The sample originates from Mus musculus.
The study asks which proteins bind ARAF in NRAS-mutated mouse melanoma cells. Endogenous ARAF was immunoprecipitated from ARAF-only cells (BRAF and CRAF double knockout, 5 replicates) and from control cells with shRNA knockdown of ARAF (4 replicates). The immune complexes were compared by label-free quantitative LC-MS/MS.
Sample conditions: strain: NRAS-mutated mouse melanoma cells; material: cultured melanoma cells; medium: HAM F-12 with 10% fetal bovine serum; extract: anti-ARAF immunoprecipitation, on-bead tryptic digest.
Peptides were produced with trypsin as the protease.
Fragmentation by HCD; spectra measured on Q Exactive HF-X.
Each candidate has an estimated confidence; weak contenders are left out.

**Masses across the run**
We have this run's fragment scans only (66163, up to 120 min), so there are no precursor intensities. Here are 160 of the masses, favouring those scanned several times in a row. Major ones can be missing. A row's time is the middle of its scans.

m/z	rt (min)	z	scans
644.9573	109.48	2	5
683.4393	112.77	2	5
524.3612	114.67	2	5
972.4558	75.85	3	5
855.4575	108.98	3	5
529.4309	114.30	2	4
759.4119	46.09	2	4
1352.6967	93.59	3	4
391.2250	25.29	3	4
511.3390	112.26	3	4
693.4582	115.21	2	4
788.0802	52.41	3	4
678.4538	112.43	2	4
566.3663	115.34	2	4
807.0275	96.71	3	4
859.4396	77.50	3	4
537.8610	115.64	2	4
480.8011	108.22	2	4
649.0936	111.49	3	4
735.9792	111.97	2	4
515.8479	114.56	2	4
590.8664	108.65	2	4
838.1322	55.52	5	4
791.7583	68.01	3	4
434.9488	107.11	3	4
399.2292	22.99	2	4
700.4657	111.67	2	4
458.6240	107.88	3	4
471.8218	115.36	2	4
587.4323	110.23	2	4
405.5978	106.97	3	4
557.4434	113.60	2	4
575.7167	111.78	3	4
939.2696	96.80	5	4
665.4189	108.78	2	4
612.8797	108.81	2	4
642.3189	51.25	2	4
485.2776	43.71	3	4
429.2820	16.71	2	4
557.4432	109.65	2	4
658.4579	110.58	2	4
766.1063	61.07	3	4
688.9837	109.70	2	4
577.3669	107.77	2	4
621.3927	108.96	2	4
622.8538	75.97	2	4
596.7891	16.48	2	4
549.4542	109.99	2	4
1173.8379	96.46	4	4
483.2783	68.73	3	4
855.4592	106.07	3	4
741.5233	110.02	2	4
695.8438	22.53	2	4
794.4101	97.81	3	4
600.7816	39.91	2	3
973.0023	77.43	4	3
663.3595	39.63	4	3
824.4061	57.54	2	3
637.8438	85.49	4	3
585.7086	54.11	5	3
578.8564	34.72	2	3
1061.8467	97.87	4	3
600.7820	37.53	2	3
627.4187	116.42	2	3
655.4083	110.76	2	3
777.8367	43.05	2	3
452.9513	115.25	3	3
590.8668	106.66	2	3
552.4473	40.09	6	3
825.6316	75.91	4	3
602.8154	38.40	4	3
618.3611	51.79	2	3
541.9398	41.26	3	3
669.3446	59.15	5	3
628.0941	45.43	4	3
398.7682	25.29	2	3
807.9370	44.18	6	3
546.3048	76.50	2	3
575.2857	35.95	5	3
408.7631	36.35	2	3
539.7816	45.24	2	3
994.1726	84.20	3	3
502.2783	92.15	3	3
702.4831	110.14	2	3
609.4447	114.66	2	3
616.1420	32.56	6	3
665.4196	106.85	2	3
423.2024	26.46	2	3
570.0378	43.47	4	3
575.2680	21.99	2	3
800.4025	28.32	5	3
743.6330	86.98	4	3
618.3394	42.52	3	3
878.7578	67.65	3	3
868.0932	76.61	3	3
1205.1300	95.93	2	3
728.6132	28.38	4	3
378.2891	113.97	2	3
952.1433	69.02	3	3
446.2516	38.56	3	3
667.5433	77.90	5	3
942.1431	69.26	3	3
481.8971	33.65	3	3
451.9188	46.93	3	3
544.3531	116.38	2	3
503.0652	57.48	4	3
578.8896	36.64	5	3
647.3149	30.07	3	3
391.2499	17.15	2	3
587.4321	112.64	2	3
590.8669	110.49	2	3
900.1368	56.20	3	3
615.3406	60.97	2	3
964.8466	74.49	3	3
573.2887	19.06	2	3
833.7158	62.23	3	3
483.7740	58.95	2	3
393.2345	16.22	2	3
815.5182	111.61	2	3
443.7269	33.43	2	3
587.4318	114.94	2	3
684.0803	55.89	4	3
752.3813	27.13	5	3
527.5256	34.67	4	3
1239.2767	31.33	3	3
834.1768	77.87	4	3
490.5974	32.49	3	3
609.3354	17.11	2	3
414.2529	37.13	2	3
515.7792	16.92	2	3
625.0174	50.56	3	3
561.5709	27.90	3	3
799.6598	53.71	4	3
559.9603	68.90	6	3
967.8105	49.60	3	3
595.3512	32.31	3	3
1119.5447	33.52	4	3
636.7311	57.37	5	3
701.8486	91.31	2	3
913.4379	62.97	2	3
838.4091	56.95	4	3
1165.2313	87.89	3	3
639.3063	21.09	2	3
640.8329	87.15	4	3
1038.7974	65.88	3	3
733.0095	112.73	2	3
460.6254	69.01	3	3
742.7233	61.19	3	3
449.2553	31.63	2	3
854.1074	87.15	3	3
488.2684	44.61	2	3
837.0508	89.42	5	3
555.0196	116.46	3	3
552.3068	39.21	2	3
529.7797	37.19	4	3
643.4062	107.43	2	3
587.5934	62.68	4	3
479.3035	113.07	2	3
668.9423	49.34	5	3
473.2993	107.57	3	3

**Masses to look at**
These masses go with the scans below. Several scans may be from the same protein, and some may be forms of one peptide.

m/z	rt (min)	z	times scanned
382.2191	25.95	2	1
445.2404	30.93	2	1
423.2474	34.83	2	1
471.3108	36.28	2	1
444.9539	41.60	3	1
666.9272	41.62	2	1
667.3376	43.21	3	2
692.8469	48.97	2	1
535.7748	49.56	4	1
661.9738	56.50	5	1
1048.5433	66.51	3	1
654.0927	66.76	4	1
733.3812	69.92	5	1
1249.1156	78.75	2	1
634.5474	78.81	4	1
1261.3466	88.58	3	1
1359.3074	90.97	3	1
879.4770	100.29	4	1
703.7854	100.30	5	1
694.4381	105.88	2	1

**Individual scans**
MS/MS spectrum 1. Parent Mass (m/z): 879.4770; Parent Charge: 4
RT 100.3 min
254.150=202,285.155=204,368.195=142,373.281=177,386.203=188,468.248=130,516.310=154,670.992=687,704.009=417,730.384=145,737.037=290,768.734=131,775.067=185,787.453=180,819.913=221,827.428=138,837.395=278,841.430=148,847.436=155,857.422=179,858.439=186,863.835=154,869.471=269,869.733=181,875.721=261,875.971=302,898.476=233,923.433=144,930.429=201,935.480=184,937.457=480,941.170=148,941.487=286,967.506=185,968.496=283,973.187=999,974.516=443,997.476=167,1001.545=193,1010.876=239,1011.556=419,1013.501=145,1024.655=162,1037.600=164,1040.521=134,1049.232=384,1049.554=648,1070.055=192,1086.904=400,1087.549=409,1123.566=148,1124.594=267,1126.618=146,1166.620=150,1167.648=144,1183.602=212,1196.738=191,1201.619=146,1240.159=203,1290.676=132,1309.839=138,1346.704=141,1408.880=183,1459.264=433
Explained peaks: 285.155 b3, 386.203 y3-NH3, 468.248 b5-NH3, 516.310 y4, 787.453 y7, 967.506 b27³⁺, 973.187 y26³⁺, 1010.876 y27³⁺, 1037.600 y9, 1166.620 b22-NH3²⁺, 1183.602 y21²⁺, 1240.159 y22²⁺, 1346.704 y24²⁺, 1459.264 y26²⁺
Suggested sequence: VNASLLPQNVLDLHGLHVDEAIEHLTAVLQQK (confidence 0.90)

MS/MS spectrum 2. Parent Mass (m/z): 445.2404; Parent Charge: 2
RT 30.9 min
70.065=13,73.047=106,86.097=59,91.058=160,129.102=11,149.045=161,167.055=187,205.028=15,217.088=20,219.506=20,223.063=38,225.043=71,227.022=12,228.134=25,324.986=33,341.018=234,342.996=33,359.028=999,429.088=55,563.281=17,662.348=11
Explained peaks: 86.097 L/I immonium, 228.134 b2, 563.281 y5, 662.348 y6
Suggested sequence: INVSDSVR (confidence 0.90)

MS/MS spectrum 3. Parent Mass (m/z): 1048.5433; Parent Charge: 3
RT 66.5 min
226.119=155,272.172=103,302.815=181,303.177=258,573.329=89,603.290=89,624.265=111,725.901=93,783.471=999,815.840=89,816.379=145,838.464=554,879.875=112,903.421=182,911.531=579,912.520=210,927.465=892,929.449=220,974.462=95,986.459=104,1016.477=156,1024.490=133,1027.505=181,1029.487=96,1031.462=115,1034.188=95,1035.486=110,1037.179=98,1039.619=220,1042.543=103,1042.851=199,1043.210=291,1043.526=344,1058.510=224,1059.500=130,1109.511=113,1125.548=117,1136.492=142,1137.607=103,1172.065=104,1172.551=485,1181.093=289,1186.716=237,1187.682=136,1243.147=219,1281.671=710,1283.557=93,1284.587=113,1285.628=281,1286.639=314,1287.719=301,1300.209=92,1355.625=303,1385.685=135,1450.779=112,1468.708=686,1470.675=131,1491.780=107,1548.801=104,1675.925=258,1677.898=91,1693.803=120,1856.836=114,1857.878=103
Explained peaks: 226.119 int. QP, 272.172 y2, 573.329 y5, 725.901 y12²⁺, 783.471 y7, 838.464 y15²⁺, 911.531 y8, 1039.619 y9, 1042.543 prec-H2O³⁺, 1042.851 prec-NH3³⁺, 1172.065 b21-H2O²⁺, 1172.551 b21-NH3²⁺, 1181.093 b21²⁺, 1186.716 y10, 1243.147 y22²⁺, 1287.719 y11, 1355.625 b12, 1450.779 y12, 1468.708 b13, 1675.925 y15, 1693.803 b16
Suggested sequence: SNNETLPDRQAELPGAYTFKQPLSLTPR (confidence 0.90)

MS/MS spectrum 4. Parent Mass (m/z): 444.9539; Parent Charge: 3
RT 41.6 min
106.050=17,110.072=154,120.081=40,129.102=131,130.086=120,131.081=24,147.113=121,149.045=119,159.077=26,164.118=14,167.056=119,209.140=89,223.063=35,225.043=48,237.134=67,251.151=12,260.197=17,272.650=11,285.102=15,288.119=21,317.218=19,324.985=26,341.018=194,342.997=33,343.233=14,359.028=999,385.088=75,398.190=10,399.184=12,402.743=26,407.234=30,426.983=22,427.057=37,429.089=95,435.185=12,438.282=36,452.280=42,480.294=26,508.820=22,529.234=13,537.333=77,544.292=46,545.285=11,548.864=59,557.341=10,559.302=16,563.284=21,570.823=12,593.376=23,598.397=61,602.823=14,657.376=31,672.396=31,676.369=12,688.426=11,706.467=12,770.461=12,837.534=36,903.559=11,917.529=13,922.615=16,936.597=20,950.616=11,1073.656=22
Explained peaks: 110.072 H immonium, 129.102 y1-H2O, 130.086 y1-NH3, 147.113 y1, 209.140 a2, 237.134 b2, 260.197 y2, 317.218 y3, 402.743 b7²⁺, 452.280 b8²⁺, 508.820 b9²⁺, 537.333 b10²⁺, 548.864 y10²⁺, 598.397 y11²⁺, 903.559 b8, 1073.656 b10
Suggested sequence: HVLLRQGVLGIK (confidence 0.99)

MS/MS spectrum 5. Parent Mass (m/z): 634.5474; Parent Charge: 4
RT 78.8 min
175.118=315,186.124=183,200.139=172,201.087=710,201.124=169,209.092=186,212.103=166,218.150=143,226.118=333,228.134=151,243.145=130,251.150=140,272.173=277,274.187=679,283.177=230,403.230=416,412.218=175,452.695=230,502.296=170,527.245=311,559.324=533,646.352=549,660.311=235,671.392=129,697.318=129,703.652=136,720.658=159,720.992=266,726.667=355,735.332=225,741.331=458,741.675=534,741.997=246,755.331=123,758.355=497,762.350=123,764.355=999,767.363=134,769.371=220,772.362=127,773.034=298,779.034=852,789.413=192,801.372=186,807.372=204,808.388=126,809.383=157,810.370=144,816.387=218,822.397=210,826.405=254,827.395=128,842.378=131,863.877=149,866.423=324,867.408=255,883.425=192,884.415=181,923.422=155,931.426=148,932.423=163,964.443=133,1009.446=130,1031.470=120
Explained peaks: -
Suggested sequence: no reliable match

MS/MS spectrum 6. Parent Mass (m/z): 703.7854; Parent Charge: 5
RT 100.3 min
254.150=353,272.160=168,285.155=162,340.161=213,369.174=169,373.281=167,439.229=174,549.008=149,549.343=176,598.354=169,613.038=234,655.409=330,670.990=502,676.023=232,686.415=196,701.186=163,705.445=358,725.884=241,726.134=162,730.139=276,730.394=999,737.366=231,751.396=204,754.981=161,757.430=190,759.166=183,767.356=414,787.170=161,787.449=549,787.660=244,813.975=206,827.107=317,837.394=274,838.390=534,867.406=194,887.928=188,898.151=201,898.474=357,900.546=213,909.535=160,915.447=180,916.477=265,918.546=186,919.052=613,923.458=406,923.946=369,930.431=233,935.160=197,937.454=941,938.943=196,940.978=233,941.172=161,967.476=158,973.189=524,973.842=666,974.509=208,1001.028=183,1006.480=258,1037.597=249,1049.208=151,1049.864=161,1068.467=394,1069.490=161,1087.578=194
Same neutral mass as scan 1, at another charge and at about the same time. The peaks in common include that scan's b3, y7, y9 and y26³⁺.
Explained peaks: 285.155 b3, 598.354 b6, 686.415 y6, 787.449 y7, 827.107 y22³⁺, 898.151 y24³⁺, 900.546 y8, 973.189 y26³⁺, 1001.028 y18²⁺, 1037.597 y9
Suggested sequence: VNASLLPQNVLDLHGLHVDEAIEHLTAVLQQK (confidence 0.90)

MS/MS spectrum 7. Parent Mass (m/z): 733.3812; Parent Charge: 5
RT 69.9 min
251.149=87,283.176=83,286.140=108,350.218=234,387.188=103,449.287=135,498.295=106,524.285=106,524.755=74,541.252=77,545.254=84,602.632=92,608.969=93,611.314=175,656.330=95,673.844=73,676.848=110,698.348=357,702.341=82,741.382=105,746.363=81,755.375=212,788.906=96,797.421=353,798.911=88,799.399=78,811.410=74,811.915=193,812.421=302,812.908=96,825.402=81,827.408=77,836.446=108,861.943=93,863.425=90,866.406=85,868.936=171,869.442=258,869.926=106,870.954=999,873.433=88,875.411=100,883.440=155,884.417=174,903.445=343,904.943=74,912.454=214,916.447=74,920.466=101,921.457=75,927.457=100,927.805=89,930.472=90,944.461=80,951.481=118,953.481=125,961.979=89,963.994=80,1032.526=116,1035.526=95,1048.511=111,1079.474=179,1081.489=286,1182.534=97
Explained peaks: 251.149 int. LH, 524.285 y4, 611.314 y5, 673.844 b13²⁺, 676.848 y12²⁺, 698.348 y6, 746.363 b14-H2O²⁺, 755.375 b14²⁺, 788.906 y14-NH3²⁺, 797.421 y14²⁺, 811.915 b15²⁺, 812.421 b15²⁺ isotope, 861.943 y15-H2O²⁺, 868.936 b16²⁺, 869.442 b16²⁺ isotope, 870.954 y15²⁺, 903.445 b17-H2O²⁺, 912.454 b17²⁺, 927.805 b25³⁺, 951.481 b26³⁺, 953.481 b18-NH3²⁺, 961.979 b18²⁺, 963.994 y17²⁺, 1032.526 y28³⁺, 1035.526 b19²⁺
Suggested sequence: GRPEQLGSPLHSSYLNSVFQLQRGEALSSSVYR (confidence 0.90)

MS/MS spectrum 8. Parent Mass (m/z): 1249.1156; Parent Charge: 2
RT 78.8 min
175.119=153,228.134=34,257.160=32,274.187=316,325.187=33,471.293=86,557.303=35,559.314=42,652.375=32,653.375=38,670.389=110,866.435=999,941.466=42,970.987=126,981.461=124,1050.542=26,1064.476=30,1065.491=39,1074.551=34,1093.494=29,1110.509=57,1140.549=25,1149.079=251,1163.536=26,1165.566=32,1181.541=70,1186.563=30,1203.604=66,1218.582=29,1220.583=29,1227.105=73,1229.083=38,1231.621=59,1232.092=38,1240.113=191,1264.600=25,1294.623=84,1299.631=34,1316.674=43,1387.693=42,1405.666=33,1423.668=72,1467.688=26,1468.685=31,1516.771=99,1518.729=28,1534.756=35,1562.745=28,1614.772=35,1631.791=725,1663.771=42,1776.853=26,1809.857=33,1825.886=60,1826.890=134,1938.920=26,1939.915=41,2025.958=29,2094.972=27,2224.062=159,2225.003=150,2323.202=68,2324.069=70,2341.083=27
Explained peaks: 175.119 y1, 228.134 int. LN, 257.160 y2-NH3, 274.187 y2, 559.314 y5, 866.435 y8, 970.987 y17²⁺, 981.461 y9, 1074.551 b9, 1093.494 y10-NH3, 1110.509 y10, 1140.549 y20-NH3²⁺, 1149.079 y20²⁺, 1163.536 y11-H2O, 1181.541 y11, 1186.563 b10-NH3, 1203.604 b10, 1240.113 prec-H2O²⁺, 1294.623 y12, 1316.674 b11, 1405.666 y13-H2O, 1423.668 y13, 1516.771 b13, 1562.745 y14-NH3, 1614.772 b14-NH3, 1631.791 b14, 1663.771 y15-NH3, 1776.853 y16-NH3, 1938.920 b17, 1939.915 b17 isotope, 2094.972 b19, 2224.062 b20
Suggested sequence: AELNEFLTRELAEDGYSGVEVR (confidence 0.99)

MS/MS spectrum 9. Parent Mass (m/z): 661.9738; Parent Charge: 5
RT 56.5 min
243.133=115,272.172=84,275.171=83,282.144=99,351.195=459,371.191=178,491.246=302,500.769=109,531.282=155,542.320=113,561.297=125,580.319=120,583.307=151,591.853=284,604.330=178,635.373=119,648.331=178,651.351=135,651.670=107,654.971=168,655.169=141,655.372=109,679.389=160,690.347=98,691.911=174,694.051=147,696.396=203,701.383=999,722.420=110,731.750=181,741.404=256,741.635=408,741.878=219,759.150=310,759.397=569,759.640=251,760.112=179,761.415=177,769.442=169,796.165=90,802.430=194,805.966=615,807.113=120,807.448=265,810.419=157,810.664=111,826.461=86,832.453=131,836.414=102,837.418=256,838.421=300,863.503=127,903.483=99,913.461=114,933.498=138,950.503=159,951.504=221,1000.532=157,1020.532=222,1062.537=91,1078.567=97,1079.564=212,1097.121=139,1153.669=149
Explained peaks: 275.171 y2, 351.195 y6²⁺, 491.246 y4, 500.769 y9²⁺, 542.320 b10²⁺, 583.307 int. PKDEI, 591.853 b11²⁺, 604.330 y5, 635.373 b12²⁺, 691.911 b13²⁺, 694.051 b19³⁺, 696.396 int. PKDEIL, 701.383 y6, 731.750 b20³⁺, 769.442 b21³⁺, 802.430 y7, 805.966 b15²⁺, 903.483 y8, 1000.532 y9, 1097.121 b20²⁺, 1153.669 b21²⁺
Suggested sequence: IGPKKPLPDHVSIVEPKDEILPTTPISEQK (confidence 0.90)

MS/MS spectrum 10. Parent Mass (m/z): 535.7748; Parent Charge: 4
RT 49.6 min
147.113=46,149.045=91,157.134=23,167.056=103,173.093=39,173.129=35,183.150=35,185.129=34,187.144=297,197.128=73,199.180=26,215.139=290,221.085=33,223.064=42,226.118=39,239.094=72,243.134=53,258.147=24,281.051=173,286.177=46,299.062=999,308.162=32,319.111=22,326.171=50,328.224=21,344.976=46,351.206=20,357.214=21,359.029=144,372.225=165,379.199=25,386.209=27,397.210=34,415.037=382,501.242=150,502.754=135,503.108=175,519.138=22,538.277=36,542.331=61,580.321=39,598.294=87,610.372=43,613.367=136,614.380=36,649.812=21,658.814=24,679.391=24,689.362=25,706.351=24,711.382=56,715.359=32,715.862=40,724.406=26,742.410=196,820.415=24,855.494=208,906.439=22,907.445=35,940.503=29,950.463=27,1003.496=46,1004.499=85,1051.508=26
Explained peaks: 147.113 y1, 258.147 y2-NH3, 386.209 b3, 501.242 b4, 598.294 b5, 649.812 y12-H2O²⁺, 658.814 y12²⁺, 706.351 y13-H2O²⁺, 711.382 b6, 715.359 y13²⁺, 715.862 y13²⁺ isotope, 820.415 y15²⁺, 950.463 y8, 1051.508 y9
Suggested sequence: RTQDPLLAGHTGLDNFEQK (confidence 0.90)
Apparently also in the isolation window: TLIEAGLPQK [z=2] - 215.139 b2, 328.224 b3, 372.225 y3, 542.331 y5, 613.367 y6, 742.410 y7, 855.494 y8

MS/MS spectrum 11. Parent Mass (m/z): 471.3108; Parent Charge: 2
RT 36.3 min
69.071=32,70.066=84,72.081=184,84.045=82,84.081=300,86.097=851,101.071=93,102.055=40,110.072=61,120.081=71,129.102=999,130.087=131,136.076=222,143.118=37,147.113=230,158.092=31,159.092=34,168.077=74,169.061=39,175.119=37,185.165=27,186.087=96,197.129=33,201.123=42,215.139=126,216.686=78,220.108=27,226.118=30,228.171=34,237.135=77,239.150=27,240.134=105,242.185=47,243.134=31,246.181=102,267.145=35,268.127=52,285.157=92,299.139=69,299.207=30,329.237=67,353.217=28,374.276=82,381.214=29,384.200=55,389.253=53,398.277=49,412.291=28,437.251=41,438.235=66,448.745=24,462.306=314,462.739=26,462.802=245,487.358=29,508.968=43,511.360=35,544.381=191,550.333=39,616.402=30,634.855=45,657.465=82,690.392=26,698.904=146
Explained peaks: 72.081 V immonium, 84.045 Q-NH3 immonium, 84.081 K-NH3 immonium, 86.097 L/I immonium, 101.071 a1, 129.102 y1-H2O, 130.087 y1-NH3, 147.113 y1, 158.092 a2, 168.077 b2-H2O, 169.061 b2-NH3, 186.087 b2, 228.171 y2-H2O, 242.185 int. IK, 246.181 y2, 267.145 b3-H2O, 268.127 b3-NH3, 285.157 b3, 299.207 int. GIK, 329.237 y6²⁺, 374.276 y3, 381.214 b4-NH3, 389.253 b8-H2O²⁺, 398.277 int. GIKV, 412.291 int. LGIK, 437.251 b5-H2O, 438.235 b5-NH3, 462.306 prec-H2O²⁺, 462.802 prec-NH3²⁺, 487.358 y4, 544.381 y5, 550.333 b6-H2O, 657.465 y6
Suggested sequence: QGVLGIKVK (confidence 0.99)

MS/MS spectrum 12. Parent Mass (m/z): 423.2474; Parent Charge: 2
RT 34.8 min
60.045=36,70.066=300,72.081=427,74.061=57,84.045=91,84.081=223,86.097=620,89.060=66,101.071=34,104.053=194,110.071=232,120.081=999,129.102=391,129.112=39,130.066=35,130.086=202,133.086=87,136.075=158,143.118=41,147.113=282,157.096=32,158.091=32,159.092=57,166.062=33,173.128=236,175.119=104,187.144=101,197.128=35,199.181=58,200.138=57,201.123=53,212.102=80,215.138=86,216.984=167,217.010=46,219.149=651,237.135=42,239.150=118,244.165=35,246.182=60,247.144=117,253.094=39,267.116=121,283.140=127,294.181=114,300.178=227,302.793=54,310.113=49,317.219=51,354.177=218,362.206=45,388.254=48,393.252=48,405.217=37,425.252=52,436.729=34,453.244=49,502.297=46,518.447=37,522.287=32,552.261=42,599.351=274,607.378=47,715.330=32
Explained peaks: 70.066 P immonium, 72.081 V immonium, 84.081 K-NH3 immonium, 120.081 F immonium, 129.102 y1-H2O, 130.086 y1-NH3, 147.113 y1, 212.102 int. PN, 219.149 a2, 246.182 y2, 247.144 b2, 283.140 int. PNA, 300.178 y6²⁺, 317.219 y3, 354.177 int. PNAA, 388.254 y4, 453.244 int. PNAAV, 502.297 y5, 599.351 y6
Suggested sequence: VFPNAAVK (confidence 0.99)

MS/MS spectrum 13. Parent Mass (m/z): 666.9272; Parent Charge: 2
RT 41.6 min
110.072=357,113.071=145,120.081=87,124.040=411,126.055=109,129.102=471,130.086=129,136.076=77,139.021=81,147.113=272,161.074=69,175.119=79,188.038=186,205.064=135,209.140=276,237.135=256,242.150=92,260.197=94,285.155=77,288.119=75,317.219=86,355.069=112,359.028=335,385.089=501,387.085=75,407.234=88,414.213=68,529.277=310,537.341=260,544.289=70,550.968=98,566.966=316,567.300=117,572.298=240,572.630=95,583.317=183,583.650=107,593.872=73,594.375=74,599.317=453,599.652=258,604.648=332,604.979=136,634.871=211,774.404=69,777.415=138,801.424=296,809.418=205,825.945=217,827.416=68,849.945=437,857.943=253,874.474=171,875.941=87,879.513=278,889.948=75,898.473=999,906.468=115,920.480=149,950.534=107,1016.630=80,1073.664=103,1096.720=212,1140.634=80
The same neutral mass as scan 4, in a different charge state and at about the same time. Shared peaks include scan 4's b2, b10, b10²⁺, y1, y2 and y3.
Explained peaks: 110.072 H immonium, 129.102 y1-H2O, 130.086 y1-NH3, 147.113 y1, 209.140 a2, 237.135 b2, 260.197 y2, 317.219 y3, 537.341 b10²⁺, 593.872 b11²⁺, 594.375 b11²⁺ isotope, 1016.630 b9, 1073.664 b10, 1096.720 y10
Suggested sequence: HVLLRQGVLGIK (confidence 0.90)

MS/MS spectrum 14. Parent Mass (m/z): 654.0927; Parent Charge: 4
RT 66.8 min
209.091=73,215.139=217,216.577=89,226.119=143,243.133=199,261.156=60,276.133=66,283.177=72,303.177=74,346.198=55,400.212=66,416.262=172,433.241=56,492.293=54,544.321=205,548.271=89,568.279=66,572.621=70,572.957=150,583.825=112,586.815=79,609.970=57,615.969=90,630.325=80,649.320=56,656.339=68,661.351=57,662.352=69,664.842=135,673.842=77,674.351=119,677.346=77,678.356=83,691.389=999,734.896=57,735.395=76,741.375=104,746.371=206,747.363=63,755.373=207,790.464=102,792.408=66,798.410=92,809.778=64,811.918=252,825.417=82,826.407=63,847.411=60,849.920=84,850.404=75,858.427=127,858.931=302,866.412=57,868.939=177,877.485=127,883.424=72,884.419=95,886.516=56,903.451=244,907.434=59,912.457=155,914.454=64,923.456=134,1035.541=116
Against scan 7, the neutral mass is about 1049.53 Da lighter. Shared peaks include that scan's b13²⁺, b14²⁺, b15²⁺, b16²⁺ and b17²⁺. Moved by the same mass, divided by the ion's charge: that scan's y15²⁺ to 346.198 (y5²⁺ here).
Explained peaks: 276.133 b5-NH3²⁺, 303.177 y2, 346.198 y5²⁺, 416.262 y3, 544.321 y4, 568.279 b5, 586.815 b11²⁺, 630.325 b12²⁺, 664.842 b13-H2O²⁺, 673.842 b13²⁺, 674.351 y5-NH3, 691.389 y5, 746.371 b14-H2O²⁺, 755.373 b14²⁺, 790.464 y6, 811.918 b15²⁺, 825.417 b8, 868.939 b16²⁺, 877.485 y7, 903.451 b17-H2O²⁺, 912.457 b17²⁺, 1035.541 b10
Suggested sequence: GRPEQLGSPLHSSYLNSVFQLQR (confidence 0.99)
Apparently also in the isolation window: LEMDLKDLEAHIDTANK [z=3] - 243.133 b2, 261.156 y2, 433.241 y4, 548.271 y5, 661.351 y6, 798.410 y7

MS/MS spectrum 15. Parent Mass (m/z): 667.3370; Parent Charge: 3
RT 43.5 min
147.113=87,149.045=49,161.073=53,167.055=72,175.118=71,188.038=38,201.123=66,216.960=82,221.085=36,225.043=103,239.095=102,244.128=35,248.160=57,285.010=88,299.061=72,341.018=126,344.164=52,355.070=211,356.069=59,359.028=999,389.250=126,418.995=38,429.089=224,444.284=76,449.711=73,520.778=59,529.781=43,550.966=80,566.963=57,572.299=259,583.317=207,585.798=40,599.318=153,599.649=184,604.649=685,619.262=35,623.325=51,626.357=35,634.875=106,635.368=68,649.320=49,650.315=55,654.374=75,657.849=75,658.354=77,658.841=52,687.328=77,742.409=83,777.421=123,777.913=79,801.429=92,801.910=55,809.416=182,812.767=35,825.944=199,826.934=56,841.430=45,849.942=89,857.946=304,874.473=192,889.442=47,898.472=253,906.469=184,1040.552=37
Explained peaks: -
Suggested sequence: no reliable match

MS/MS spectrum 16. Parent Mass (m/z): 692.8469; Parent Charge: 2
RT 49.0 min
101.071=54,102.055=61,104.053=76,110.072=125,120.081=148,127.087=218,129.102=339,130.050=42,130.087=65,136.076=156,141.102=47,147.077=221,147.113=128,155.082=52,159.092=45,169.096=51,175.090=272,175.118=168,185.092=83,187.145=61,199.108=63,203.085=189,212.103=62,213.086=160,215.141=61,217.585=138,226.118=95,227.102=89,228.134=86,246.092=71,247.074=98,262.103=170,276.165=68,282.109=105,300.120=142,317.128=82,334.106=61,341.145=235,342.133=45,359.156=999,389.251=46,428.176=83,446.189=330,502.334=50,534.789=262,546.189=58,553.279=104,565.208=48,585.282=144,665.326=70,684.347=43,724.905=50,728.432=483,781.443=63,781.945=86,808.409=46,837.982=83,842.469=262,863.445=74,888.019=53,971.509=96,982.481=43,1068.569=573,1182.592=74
Explained peaks: 102.055 E immonium, 104.053 M immonium, 175.090 a2, 175.118 y1, 203.085 b2, 276.165 y2, 317.128 b3, 341.145 int. NPE, 389.251 y3, 502.334 y4, 534.789 y9²⁺, 728.432 y6, 842.469 y7, 971.509 y8, 1068.569 y9, 1182.592 y10
Suggested sequence: AMNPENPELITR (confidence 0.99)

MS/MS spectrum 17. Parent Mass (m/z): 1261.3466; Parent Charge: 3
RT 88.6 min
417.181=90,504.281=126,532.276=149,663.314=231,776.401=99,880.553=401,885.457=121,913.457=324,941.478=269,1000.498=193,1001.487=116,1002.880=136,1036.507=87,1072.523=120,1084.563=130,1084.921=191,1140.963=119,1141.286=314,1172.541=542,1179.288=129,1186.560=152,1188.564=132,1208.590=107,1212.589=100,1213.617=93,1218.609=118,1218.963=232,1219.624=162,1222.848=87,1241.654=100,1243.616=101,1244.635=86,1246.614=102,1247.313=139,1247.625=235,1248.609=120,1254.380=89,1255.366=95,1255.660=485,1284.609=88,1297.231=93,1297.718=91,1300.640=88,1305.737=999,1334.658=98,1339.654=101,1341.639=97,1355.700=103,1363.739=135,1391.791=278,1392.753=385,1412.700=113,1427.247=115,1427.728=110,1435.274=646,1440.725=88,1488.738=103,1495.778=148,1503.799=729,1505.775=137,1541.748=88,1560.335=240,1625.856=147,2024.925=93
Explained peaks: 417.181 int. DGLM, 504.281 a5, 532.276 b5, 663.314 b6, 776.401 b7, 880.553 y16²⁺, 885.457 a8, 913.457 b8, 1000.498 b9, 1172.541 b11, 1179.288 y32³⁺, 1255.366 prec-H2O³⁺, 1255.660 prec-NH3³⁺, 1297.231 y23-NH3²⁺, 1305.737 y23²⁺, 1334.658 b24-H2O²⁺, 1391.791 y25²⁺, 1435.274 y26²⁺, 1503.799 y27²⁺, 1560.335 y28²⁺, 1625.856 y29²⁺
Suggested sequence: FVDGLMIHSGDPVNYYVDTAVRHVLLRQGVLGIK (confidence 0.60)

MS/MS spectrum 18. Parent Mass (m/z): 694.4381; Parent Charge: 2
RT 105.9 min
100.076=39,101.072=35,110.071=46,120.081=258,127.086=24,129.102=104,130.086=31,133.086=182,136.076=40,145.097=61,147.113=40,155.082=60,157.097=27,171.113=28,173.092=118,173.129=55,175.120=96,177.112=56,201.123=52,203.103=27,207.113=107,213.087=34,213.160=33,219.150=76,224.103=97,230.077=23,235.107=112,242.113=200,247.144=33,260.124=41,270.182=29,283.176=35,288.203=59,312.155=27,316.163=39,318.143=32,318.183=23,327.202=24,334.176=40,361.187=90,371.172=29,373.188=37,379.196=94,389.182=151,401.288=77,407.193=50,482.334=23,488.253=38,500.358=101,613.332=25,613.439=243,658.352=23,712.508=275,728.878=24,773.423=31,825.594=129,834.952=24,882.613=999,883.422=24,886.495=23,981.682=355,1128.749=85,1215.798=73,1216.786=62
Explained peaks: 120.081 F immonium, 129.102 int. VG-CO, 145.097 a2, 155.082 b2-H2O, 157.097 int. VG, 171.113 int. GL, 173.092 b2, 175.120 y1, 207.113 int. SF-CO, 213.160 int. LV, 219.150 int. FV-CO, 235.107 int. SF, 242.113 b3-H2O, 247.144 int. FV, 260.124 b3, 270.182 int. VGL, 288.203 y2, 316.163 int. SFV-H2O, 334.176 int. SFV, 379.196 a4, 389.182 b4-H2O, 401.288 y3, 407.193 b4, 488.253 b5-H2O, 500.358 y4, 613.439 y5, 658.352 b7-H2O, 712.508 y6, 825.594 y7, 882.613 y8, 981.682 y9, 1128.749 y10
Suggested sequence: ATSFVGLVLVLLR (confidence 0.99)

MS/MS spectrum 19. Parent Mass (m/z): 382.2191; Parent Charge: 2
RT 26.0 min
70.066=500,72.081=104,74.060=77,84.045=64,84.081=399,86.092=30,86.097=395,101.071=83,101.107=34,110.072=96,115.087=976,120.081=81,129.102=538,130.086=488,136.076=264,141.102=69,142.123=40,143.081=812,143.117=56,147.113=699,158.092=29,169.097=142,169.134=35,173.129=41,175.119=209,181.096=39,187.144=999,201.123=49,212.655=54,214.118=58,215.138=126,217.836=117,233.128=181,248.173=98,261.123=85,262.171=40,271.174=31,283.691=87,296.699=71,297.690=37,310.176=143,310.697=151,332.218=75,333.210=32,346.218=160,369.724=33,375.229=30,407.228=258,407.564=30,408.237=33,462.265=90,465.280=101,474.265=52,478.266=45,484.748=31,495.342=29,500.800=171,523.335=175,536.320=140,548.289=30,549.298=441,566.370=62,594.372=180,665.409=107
Explained peaks: 74.060 a1, 86.097 L/I immonium, 158.092 y1-NH3, 175.119 y1, 187.144 a2, 215.138 b2, 271.174 y2-NH3, 462.265 y4, 549.298 y5
Suggested sequence: TLSSSLR (confidence 0.90)

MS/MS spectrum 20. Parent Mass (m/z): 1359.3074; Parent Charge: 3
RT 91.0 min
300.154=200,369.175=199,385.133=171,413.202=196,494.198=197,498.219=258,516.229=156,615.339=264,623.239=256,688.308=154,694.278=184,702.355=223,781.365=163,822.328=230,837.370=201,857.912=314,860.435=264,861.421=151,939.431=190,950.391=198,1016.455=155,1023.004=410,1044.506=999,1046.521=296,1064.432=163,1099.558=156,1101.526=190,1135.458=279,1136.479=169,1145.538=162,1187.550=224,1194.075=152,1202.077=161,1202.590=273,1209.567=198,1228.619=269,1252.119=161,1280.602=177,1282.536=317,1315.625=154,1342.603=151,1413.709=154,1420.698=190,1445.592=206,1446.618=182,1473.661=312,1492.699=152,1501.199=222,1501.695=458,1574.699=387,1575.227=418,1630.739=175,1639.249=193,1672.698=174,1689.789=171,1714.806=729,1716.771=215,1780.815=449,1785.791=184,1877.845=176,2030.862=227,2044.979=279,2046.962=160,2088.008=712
Explained peaks: 300.154 b3, 369.175 b4-H2O, 413.202 int. EPSV, 498.219 b5-H2O, 516.229 b5, 615.339 y5, 702.355 y6, 781.365 b8-H2O, 857.912 y15²⁺, 860.435 y8, 939.431 y16²⁺, 1044.506 y18²⁺, 1046.521 y9, 1194.075 y21²⁺, 1209.567 y10, 1280.602 y11, 1445.592 b14-NH3, 1492.699 y27-NH3²⁺, 1501.199 y27²⁺, 1501.695 y27²⁺ isotope, 1630.739 y29-NH3²⁺, 1639.249 y29²⁺, 1689.789 b16, 1714.806 y15, 1780.815 y32²⁺, 1877.845 y16, 2088.008 y18
Suggested sequence: ADLSEPSVEFGTNDNLGEIPLYPAHEAYWGTSPEELK (confidence 0.90)

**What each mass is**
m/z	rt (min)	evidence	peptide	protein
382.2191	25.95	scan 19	TLSSSLR	N4bp2
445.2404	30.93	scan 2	INVSDSVR	N4bp2
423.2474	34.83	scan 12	VFPNAAVK	N4bp2
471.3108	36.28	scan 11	QGVLGIKVK	Rps3
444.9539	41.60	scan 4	HVLLRQGVLGIK	Rps3
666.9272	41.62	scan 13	HVLLRQGVLGIK	Rps3
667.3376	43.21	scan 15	not assigned	-
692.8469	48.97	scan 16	AMNPENPELITR	N4bp2
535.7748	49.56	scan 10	RTQDPLLAGHTGLDNFEQK	N4bp2
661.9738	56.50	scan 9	IGPKKPLPDHVSIVEPKDEILPTTPISEQK	Rps3
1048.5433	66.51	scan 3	SNNETLPDRQAELPGAYTFKQPLSLTPR	N4bp2
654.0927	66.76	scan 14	GRPEQLGSPLHSSYLNSVFQLQR	Zcchc24
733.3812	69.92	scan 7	GRPEQLGSPLHSSYLNSVFQLQRGEALSSSVYR	Zcchc24
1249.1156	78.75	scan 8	AELNEFLTRELAEDGYSGVEVR	Rps3
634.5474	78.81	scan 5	not assigned	-
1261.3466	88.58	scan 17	FVDGLMIHSGDPVNYYVDTAVRHVLLRQGVLGIK (uncertain)	Rps3, if the peptide is right
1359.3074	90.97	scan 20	ADLSEPSVEFGTNDNLGEIPLYPAHEAYWGTSPEELK	N4bp2
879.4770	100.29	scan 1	VNASLLPQNVLDLHGLHVDEAIEHLTAVLQQK	N4bp2
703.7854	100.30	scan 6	VNASLLPQNVLDLHGLHVDEAIEHLTAVLQQK	N4bp2
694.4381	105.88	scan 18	ATSFVGLVLVLLR	N4bp2

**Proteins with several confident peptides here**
- Scans 1, 2, 3, 6, 10, 12, 16, 18, 19 and 20: 9 peptides of NEDD4-binding protein 2-like 2 (N4bp2, F8VQG7). These scans cover residues 357-369, 814-857, 943-950, 1118-1137, 1140-1167, 1353-1371 and 1589-1620 of its 1678 residues.
- Scans 4, 8, 9, 11 and 13: 4 peptides of Small ribosomal subunit protein uS3 (Rps3, P62908). These scans cover residues 19-40, 174-187 and 198-227 of its 243 residues. Scan 17 may belong here too.
- Scans 7 and 14: 2 peptides of Zinc finger CCHC domain-containing protein 24 (Zcchc24, B2RVL6). These scans cover residues 58-90 of its 241 residues.